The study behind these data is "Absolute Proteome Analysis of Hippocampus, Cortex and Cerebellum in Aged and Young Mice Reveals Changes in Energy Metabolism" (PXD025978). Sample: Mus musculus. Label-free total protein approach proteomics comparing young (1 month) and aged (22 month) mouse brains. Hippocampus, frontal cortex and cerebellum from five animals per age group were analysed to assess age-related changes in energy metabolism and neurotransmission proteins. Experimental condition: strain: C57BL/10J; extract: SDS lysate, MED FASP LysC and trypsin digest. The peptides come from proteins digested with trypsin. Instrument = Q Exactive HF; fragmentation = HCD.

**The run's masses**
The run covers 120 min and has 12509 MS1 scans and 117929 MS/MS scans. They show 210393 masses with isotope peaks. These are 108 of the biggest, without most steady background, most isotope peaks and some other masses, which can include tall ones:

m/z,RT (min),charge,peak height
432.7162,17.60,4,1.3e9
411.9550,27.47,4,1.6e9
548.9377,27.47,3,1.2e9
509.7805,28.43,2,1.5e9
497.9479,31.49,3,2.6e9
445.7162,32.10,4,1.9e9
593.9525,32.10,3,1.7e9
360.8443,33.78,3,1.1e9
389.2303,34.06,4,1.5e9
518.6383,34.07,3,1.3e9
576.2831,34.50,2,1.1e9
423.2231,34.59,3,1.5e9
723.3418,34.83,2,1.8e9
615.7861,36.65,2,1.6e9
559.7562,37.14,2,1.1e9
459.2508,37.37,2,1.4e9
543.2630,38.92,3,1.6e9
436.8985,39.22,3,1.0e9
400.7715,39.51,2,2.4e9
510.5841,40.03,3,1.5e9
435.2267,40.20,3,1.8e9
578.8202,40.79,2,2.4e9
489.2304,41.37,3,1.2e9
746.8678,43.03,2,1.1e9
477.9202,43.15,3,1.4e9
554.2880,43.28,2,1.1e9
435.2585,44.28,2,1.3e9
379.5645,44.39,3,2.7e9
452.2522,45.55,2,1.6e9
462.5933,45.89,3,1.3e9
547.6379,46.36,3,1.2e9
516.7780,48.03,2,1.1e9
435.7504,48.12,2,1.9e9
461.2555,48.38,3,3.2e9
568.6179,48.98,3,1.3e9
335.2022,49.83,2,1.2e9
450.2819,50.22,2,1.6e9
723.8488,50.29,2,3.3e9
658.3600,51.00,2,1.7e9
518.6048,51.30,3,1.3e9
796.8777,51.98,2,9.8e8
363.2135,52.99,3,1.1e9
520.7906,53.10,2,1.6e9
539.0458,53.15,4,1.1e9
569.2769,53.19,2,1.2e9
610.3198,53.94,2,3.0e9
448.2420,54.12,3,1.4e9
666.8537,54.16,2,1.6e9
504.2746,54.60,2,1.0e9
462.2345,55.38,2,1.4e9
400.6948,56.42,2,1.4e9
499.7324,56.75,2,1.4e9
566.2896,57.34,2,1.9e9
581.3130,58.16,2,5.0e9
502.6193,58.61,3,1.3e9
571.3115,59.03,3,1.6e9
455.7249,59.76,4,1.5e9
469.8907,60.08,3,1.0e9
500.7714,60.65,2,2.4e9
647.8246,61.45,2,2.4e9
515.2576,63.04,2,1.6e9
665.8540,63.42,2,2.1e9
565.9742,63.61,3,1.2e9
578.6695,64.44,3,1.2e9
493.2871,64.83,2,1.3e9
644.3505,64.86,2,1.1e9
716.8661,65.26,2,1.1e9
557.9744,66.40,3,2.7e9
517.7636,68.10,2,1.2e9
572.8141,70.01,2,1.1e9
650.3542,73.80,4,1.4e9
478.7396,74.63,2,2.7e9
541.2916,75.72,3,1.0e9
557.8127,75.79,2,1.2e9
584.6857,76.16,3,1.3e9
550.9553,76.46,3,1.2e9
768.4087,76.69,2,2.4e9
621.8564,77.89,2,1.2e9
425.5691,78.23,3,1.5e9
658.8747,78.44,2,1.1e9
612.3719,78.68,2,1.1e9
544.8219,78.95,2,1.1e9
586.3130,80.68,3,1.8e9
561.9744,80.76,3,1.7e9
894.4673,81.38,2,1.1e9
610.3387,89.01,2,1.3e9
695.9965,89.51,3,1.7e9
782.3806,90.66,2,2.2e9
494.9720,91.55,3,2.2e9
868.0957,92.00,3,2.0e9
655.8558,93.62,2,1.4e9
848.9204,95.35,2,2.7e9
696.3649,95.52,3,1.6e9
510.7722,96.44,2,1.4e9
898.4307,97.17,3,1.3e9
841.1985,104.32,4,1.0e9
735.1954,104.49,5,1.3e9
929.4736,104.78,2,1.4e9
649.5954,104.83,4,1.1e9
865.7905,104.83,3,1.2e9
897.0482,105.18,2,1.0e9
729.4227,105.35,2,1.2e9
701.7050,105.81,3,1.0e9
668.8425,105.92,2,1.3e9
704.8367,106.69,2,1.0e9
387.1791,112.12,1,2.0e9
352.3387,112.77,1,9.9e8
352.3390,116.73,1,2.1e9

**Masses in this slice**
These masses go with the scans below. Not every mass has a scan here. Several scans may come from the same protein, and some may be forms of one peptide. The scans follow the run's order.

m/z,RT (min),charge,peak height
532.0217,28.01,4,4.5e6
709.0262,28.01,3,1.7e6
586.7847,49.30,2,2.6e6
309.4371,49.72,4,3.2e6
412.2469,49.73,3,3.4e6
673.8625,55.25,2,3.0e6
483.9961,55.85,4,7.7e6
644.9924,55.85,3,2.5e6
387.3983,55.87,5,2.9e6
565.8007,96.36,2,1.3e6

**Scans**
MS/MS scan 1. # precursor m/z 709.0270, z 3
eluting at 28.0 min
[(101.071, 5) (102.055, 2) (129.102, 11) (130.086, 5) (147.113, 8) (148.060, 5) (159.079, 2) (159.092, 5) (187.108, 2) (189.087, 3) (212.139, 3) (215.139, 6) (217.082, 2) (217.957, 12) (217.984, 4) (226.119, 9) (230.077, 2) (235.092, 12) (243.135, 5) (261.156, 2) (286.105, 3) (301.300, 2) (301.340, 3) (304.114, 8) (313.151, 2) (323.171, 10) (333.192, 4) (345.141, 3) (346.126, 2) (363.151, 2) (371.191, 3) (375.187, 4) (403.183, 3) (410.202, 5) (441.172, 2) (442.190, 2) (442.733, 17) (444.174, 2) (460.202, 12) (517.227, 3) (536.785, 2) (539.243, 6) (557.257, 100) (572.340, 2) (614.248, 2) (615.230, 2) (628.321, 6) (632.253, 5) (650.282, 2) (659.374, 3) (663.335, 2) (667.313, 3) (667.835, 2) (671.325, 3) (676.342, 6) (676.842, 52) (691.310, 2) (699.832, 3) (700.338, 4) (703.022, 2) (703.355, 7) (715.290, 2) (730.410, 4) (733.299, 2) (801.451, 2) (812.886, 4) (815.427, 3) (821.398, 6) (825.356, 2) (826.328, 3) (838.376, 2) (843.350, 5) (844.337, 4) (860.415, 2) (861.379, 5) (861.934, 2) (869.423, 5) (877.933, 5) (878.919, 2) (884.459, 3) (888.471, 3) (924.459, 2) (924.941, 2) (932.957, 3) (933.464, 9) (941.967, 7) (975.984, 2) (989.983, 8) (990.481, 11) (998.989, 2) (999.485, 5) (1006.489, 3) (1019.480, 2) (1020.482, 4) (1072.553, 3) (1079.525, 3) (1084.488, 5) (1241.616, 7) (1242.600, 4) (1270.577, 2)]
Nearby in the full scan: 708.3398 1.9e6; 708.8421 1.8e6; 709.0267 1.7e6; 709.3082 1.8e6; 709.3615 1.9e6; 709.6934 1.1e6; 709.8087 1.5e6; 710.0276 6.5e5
Assignments:
147.113: y1 +K
261.156: y2 +N
884.459: y8
442.733: y8++
671.325: y13++
821.398: y16++ +GSR
877.933: y17++ +L
941.967: y18++ +Q
1006.489: y19++ +E
243.135: b2 +LE
371.191: b3 +Q
628.321: b6 +LGS
1241.616: b12
932.957: b18++
989.983: b19++ +N
129.102: y1-H2O
130.086: y1-NH3
517.227: y5-NH3
812.886: y16-NH3++
869.423: y17-NH3++
933.464: y18-NH3++
924.459: b18-NH3++
215.139: a2
703.022: p-H2O+++
703.355: p-NH3+++
101.071: imm(Q)
102.055: imm(E)
990.481: b19++ isotope
Peptide call: LEQLGSREAGAEPRPESGNK
Certainty: 90%
Protein: Alpha-1,2-mannosyltransferase ALG9 (Alg9, Q8VDI9)
Likely co-fragmented peptide: TSDVNDTQPPQSE, charge 2, m/z 709.31; its peaks: y1 148.060, b2 189.087, y2 235.092, b3 304.114, y3 363.151, b4 403.183, y4 460.202, y5 557.257, b6 632.253, b7 733.299

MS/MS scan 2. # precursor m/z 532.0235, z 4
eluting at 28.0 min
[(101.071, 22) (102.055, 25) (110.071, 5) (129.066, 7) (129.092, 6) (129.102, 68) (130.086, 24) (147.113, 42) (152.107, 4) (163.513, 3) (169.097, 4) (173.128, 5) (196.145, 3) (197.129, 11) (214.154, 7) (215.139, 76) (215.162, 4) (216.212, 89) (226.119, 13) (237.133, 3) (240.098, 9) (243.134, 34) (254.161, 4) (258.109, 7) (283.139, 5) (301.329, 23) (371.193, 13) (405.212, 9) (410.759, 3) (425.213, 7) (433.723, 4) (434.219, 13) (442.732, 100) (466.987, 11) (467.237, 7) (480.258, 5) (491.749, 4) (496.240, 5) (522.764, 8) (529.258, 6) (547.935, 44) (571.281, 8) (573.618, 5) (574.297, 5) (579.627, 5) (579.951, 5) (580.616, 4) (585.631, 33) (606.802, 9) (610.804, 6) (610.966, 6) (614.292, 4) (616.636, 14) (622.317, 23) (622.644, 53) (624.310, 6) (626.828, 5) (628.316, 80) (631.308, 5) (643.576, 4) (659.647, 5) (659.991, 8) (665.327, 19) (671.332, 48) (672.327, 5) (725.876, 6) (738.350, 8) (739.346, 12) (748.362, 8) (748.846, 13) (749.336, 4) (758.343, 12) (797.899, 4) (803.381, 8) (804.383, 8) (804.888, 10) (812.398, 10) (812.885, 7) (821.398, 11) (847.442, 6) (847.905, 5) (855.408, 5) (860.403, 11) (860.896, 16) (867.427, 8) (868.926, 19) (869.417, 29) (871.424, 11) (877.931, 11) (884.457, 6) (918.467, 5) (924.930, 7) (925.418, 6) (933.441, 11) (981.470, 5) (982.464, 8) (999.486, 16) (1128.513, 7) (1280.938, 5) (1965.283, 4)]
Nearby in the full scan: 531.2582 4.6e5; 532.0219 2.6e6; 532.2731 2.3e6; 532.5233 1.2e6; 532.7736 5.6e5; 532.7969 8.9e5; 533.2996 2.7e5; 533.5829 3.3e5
Same neutral mass as scan 1, in a different charge state and at about the same time. Shared peaks include scan 1's b2, b3, y1, y8, y8++ and y16++.
Assignments:
147.113: y1 +K
405.212: y4 +SGN
631.308: y6 +PE
884.457: y8 +PR
442.732: y8++
571.281: y11++ +GAE
606.802: y12++ +A
821.398: y16++
547.935: y16+++
585.631: y17+++ +L
628.316: y18+++ +Q
243.134: b2 +LE
371.193: b3 +Q
574.297: b16+++
129.102: y1-H2O
130.086: y1-NH3
867.427: y8-NH3
433.723: y8-H2O++
434.219: y8-NH3++
812.398: y16-H2O++
812.885: y16-NH3++
981.470: b19-NH3++
215.139: a2
129.066: int. AG
240.098: int. EQ-H2O
254.161: int. PR
258.109: int. EQ
480.258: int. EPRP
624.310: int. PRPESG
101.071: imm(Q)
102.055: imm(E)
Peptide call: LEQLGSREAGAEPRPESGNK
Certainty: 99%
Protein: Alpha-1,2-mannosyltransferase ALG9 (Alg9, Q8VDI9)

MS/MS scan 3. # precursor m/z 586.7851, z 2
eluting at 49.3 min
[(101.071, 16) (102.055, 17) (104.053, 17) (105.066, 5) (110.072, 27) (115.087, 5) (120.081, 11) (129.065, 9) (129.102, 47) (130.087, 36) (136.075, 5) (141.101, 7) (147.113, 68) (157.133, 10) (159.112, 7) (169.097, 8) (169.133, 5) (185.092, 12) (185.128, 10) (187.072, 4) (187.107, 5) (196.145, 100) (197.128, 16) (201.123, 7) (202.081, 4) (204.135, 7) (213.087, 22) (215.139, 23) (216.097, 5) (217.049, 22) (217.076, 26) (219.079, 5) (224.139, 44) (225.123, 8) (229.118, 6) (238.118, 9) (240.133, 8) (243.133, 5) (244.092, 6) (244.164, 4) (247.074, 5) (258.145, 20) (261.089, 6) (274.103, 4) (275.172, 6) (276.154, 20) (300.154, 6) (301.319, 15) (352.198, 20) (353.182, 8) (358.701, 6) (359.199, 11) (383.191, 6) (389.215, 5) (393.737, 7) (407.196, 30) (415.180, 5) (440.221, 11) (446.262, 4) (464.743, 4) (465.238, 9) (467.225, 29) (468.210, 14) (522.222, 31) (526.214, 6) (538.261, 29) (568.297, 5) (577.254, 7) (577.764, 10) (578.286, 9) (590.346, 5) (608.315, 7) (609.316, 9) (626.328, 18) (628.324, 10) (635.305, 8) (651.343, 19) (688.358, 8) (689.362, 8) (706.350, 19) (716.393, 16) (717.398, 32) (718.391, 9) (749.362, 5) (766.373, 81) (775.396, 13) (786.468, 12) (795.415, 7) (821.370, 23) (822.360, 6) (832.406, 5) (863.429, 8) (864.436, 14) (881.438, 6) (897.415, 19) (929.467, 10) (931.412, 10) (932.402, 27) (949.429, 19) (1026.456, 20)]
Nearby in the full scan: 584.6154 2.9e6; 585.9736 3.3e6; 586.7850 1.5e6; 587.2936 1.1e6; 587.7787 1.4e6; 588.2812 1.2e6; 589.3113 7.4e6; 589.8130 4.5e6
Assignments: no assignments
Peptide call: no reliable match

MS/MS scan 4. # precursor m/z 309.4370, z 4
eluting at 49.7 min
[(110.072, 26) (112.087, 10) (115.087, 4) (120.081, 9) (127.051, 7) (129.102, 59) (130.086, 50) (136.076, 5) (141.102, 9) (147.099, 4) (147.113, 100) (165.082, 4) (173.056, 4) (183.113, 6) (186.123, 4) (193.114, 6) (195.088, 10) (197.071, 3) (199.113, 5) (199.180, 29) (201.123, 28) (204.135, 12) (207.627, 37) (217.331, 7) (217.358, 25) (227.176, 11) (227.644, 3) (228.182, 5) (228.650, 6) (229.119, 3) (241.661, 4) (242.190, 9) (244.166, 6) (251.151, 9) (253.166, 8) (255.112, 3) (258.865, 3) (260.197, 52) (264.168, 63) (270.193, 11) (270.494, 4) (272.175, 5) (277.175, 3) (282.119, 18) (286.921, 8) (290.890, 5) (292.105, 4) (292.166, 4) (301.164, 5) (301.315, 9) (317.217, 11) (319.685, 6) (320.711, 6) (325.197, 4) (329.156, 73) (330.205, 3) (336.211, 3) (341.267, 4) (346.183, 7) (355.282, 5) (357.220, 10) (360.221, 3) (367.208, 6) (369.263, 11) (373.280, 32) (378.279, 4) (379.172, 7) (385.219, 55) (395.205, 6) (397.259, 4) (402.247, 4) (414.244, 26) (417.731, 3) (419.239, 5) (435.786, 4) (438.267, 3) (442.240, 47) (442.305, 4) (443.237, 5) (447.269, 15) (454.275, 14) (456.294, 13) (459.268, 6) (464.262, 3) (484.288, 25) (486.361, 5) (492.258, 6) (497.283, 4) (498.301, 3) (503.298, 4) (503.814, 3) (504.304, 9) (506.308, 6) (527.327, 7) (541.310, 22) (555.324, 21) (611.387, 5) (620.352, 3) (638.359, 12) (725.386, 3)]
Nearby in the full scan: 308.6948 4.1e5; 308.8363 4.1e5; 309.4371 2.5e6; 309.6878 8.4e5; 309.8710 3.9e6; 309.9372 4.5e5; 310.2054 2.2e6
Assignments:
147.113: y1 +K
260.197: y2 +L
397.259: y3 +H
454.275: y4 +G
227.644: y4++
541.310: y5 +S
638.359: y6 +P
319.685: y6++
447.269: y8++ +RV
503.814: y9++ +L
336.211: y9+++
229.119: b2 +ID
498.301: b4 +LR
129.102: y1-H2O
130.086: y1-NH3
620.352: y6-H2O
438.267: y8-H2O++
201.123: a2
282.119: int. SGH
369.263: int. LRV
379.172: int. PSGH
385.219: int. DLR
395.205: int. SGHL
484.288: int. DLRV
492.258: int. PSGHL
110.072: imm(H)
112.087: imm(R-NH3)
Peptide call: IDLRVPSGHLK
Certainty: 99%
Protein: Activin receptor type-1B (Acvr1b, Q61271)
Likely co-fragmented peptide: GDRIILLK, charge 3, m/z 309.87; its peaks: b2 173.056, b3 329.156, y3 373.280, b4 442.240, b5 555.324

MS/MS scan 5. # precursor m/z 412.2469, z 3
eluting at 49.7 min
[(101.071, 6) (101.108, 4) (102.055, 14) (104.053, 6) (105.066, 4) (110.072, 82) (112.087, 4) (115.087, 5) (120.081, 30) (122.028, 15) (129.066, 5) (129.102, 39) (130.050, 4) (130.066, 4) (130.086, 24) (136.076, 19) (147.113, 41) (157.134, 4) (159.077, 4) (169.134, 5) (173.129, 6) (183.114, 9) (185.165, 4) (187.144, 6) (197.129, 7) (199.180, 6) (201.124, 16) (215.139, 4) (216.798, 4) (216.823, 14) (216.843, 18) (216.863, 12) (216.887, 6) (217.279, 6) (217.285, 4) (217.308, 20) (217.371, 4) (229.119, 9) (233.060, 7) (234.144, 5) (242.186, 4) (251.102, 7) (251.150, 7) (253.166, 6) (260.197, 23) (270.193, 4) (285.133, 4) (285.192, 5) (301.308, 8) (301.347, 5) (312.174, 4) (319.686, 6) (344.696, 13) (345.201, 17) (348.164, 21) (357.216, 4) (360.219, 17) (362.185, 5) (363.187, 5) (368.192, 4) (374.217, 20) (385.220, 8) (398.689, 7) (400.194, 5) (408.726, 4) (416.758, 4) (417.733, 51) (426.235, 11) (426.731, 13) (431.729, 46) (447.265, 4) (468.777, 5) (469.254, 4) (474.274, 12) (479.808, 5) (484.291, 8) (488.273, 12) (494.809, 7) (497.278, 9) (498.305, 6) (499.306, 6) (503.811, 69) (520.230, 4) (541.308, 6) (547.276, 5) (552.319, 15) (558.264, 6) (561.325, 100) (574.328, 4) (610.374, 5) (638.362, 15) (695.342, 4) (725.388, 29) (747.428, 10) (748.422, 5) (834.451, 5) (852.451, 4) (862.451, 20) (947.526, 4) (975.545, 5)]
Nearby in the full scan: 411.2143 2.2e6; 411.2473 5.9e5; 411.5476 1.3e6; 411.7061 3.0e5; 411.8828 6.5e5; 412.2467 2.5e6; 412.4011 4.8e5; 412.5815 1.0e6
The same neutral mass as scan 4, in a different charge state and at about the same time. Shared peaks include that scan's b4, y1, y2, y5, y6, y6++, y8++ and y9++.
Assignments:
147.113: y1 +K
260.197: y2 +L
541.308: y5 +SGH
638.362: y6 +P
319.686: y6++
447.265: y8++ +RV
503.811: y9++ +L
561.325: y10++ +D
229.119: b2 +ID
498.305: b4 +LR
975.545: b9
488.273: b9++
129.102: y1-H2O
130.086: y1-NH3
242.186: y2-H2O
494.809: y9-H2O++
552.319: y10-H2O++
201.124: a2
385.220: int. DLR
484.291: int. DLRV
101.108: imm(K)
110.072: imm(H)
112.087: imm(R-NH3)
Peptide call: IDLRVPSGHLK
Certainty: 99%
Protein: Activin receptor type-1B (Acvr1b, Q61271)

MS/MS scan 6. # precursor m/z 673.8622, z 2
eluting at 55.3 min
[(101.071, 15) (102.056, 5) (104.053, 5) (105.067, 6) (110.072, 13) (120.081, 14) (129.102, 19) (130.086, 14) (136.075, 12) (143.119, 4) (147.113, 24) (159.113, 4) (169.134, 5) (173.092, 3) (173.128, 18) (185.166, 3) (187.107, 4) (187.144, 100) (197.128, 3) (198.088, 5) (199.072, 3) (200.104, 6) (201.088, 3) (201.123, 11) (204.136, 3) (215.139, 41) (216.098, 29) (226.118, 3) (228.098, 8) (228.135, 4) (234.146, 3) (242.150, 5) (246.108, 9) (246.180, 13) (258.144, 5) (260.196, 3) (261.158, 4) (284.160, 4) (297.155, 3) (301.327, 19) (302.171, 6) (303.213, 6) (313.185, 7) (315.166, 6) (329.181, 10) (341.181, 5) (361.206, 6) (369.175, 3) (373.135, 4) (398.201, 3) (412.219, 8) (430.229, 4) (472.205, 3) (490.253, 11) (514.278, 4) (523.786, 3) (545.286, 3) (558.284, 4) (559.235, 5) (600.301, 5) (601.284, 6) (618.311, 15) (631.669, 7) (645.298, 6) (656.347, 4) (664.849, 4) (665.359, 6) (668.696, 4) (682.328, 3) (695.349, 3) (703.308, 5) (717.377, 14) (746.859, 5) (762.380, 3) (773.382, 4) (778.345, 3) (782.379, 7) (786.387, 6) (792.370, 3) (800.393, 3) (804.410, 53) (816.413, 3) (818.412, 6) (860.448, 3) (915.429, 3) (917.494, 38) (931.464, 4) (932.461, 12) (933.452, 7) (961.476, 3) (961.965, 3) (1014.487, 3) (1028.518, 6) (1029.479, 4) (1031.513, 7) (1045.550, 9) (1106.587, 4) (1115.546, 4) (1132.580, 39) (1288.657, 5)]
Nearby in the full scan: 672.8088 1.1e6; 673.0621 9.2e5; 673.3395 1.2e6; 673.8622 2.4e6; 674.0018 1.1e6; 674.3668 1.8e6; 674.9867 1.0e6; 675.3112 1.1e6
Assignments:
147.113: y1 +K
246.180: y2 +V
361.206: y3 +D
490.253: y4 +E
618.311: y5 +Q
717.377: y6 +V
804.410: y7 +S
917.494: y8 +L
1045.550: y9 +Q
1132.580: y10 +S
215.139: b2 +TL
302.171: b3 +S
430.229: b4 +Q
129.102: y1-H2O
130.086: y1-NH3
600.301: y5-H2O
601.284: y5-NH3
1028.518: y9-NH3
514.278: y9-H2O++
1115.546: y10-NH3
558.284: y10-NH3++
197.128: b2-H2O
284.160: b3-H2O
412.219: b4-H2O
187.144: a2
664.849: p-H2O++
159.113: int. SV-CO
173.128: int. LS-CO
187.107: int. SV
198.088: int. SQ-H2O
201.123: int. LS
216.098: int. SQ
228.135: int. VQ
242.150: int. QL
297.155: int. SVQ-H2O
315.166: int. SVQ
329.181: int. LSQ
373.135: int. QED
472.205: int. VQED
101.071: imm(Q)
102.056: imm(E)
Peptide call: TLSQLSVQEDVK
Certainty: 99%
Protein: Activin receptor type-1B (Acvr1b, Q61271)

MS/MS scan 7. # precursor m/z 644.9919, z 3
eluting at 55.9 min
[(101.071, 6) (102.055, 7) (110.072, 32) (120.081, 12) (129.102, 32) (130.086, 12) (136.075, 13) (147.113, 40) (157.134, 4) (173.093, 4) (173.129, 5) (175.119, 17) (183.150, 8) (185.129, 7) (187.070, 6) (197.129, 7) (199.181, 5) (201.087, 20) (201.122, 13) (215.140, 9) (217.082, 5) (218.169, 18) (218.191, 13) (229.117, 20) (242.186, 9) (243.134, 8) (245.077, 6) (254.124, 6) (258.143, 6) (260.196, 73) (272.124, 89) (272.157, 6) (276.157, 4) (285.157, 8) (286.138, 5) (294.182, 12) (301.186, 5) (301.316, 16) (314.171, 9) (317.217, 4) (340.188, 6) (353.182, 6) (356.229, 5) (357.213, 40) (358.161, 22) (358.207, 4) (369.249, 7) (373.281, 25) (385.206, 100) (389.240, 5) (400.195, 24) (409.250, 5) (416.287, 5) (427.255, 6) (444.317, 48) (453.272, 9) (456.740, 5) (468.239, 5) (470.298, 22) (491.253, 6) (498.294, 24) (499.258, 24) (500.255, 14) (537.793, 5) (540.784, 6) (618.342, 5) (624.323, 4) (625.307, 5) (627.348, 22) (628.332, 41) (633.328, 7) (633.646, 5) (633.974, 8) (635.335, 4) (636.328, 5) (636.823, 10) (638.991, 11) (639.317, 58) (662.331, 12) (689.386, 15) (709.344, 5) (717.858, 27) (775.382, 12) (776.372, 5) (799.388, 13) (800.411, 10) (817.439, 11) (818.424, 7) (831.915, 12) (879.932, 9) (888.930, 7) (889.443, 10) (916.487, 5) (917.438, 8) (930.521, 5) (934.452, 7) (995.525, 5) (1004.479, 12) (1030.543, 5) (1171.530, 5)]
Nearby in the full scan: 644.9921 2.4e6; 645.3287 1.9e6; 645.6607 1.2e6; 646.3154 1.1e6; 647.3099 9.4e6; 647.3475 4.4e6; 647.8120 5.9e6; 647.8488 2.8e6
Assignments:
175.119: y1 +R
636.328: y10++
717.858: y11++ +Y
775.382: y12++ +D
831.915: y13++ +L
499.258: b4
662.331: b5 +Y
799.388: b6 +H
400.195: b6++
456.740: b7++ +I
500.255: b8++ +S
879.932: b14++
917.438: y7-NH3
1004.479: y8-NH3
709.344: y11-NH3++
254.124: b2-NH3
491.253: b8-H2O++
540.784: b9-H2O++
638.991: p-H2O+++
639.317: p-NH3+++
101.071: imm(Q)
110.072: imm(H)
136.075: imm(Y)
Peptide call: NRLDYHISVQNMMRR
Certainty: 99%
Protein: ATP synthase peripheral stalk subunit b, mitochondrial (Atp5pb, Q9CQQ7)
Likely co-fragmented peptide: LDELQASDVAVK, charge 2, m/z 644.34; its peaks: y1 147.113, b2 229.117, y3 317.217, b3 358.161, y4 416.287, y7 689.386, y8 817.439, y9 930.521

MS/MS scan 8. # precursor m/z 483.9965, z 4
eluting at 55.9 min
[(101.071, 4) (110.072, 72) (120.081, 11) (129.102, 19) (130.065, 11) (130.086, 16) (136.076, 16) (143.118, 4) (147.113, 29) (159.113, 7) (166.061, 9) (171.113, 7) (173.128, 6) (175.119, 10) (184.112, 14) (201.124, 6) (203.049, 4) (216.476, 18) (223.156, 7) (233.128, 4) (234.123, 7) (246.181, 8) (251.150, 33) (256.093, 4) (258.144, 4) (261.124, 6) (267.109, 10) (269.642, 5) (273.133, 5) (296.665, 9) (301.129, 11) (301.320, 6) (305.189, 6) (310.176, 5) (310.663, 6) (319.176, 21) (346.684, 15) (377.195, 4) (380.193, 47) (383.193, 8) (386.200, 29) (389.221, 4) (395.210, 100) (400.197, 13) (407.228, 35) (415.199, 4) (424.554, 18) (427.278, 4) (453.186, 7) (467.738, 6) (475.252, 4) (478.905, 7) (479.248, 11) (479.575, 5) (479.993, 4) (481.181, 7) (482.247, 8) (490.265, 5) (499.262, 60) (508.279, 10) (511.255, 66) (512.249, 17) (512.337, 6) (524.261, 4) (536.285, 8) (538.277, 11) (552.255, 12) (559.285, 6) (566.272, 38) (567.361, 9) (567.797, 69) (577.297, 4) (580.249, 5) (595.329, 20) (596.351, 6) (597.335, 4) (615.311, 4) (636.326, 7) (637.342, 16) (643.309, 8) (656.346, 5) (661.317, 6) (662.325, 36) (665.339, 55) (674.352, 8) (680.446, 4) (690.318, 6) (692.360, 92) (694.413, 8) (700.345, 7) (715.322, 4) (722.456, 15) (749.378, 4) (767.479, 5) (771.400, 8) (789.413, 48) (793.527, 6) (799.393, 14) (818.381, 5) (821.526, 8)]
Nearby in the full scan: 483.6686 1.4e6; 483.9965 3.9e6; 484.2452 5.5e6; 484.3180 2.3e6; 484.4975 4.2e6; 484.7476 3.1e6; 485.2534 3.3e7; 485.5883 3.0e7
The same neutral mass as scan 7, in a different charge state and at about the same time. Recurring here: scan 7's b4, b5, b6++, y1 and y10++.
Assignments:
175.119: y1 +R
467.738: y7++
511.255: y8++ +S
567.797: y9++ +I
636.326: y10++ +H
424.554: y10+++
478.905: y11+++ +Y
499.262: b4
662.325: b5 +Y
400.197: b6++ +H
690.318: y5-NH3
818.381: y6-NH3
559.285: y9-NH3++
101.071: imm(Q)
110.072: imm(H)
136.076: imm(Y)
Peptide call: NRLDYHISVQNMMRR
Certainty: 90%
Protein: ATP synthase peripheral stalk subunit b, mitochondrial (Atp5pb, Q9CQQ7)

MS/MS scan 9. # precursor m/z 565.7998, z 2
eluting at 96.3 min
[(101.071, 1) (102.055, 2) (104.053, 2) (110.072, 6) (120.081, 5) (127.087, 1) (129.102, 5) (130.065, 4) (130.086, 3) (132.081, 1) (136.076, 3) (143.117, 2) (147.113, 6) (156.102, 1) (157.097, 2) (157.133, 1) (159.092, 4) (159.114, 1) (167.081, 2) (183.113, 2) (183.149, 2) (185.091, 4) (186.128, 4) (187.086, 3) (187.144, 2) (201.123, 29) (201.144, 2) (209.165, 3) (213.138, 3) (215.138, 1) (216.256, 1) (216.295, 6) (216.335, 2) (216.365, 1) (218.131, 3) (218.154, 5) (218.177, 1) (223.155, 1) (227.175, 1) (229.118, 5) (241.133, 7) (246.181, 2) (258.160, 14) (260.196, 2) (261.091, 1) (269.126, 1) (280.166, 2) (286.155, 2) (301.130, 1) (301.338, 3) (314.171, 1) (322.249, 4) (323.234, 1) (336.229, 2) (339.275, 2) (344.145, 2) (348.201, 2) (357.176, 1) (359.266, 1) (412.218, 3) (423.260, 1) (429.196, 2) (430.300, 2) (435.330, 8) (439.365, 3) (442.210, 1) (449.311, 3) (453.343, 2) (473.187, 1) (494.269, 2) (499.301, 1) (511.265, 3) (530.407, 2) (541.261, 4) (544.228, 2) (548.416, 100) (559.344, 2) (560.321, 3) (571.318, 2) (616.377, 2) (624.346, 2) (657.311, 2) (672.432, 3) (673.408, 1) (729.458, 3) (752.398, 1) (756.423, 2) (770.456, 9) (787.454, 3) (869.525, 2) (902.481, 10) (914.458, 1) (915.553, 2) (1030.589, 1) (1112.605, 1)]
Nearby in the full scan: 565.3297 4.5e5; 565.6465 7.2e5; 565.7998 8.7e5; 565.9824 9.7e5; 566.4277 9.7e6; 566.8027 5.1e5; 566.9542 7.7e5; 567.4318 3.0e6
Assignments:
147.113: y1 +K
246.181: y2 +V
359.266: y3 +L
430.300: y4 +A
559.344: y5 +E
672.432: y6 +L
787.454: y7 +D
902.481: y8 +D
229.118: b2 +DL
344.145: b3 +D
129.102: y1-H2O
130.086: y1-NH3
201.123: a2
102.055: imm(E)
Peptide call: DLDDLEALVK
Certainty: 99%
Protein: Pre-mRNA-processing factor 40 homolog B (Prpf40b, Q80W14)

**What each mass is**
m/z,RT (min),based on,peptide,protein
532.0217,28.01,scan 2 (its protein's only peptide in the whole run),LEQLGSREAGAEPRPESGNK,Alg9 (rests on one peptide)
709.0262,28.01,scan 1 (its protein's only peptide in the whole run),LEQLGSREAGAEPRPESGNK,Alg9 (rests on one peptide)
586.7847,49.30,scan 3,unknown,-
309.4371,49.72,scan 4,IDLRVPSGHLK,Acvr1b
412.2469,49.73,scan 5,IDLRVPSGHLK,Acvr1b
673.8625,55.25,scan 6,TLSQLSVQEDVK,Acvr1b
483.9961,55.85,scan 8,NRLDYHISVQNMMRR,Atp5pb
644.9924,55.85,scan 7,NRLDYHISVQNMMRR,Atp5pb
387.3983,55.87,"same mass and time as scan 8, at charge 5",NRLDYHISVQNMMRR,Atp5pb
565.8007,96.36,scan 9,DLDDLEALVK,Prpf40b

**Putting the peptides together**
- Scans 4, 5 and 6: 2 peptides of Activin receptor type-1B (Acvr1b, Q61271). These scans cover residues 104-114 and 493-504 of its 505 residues.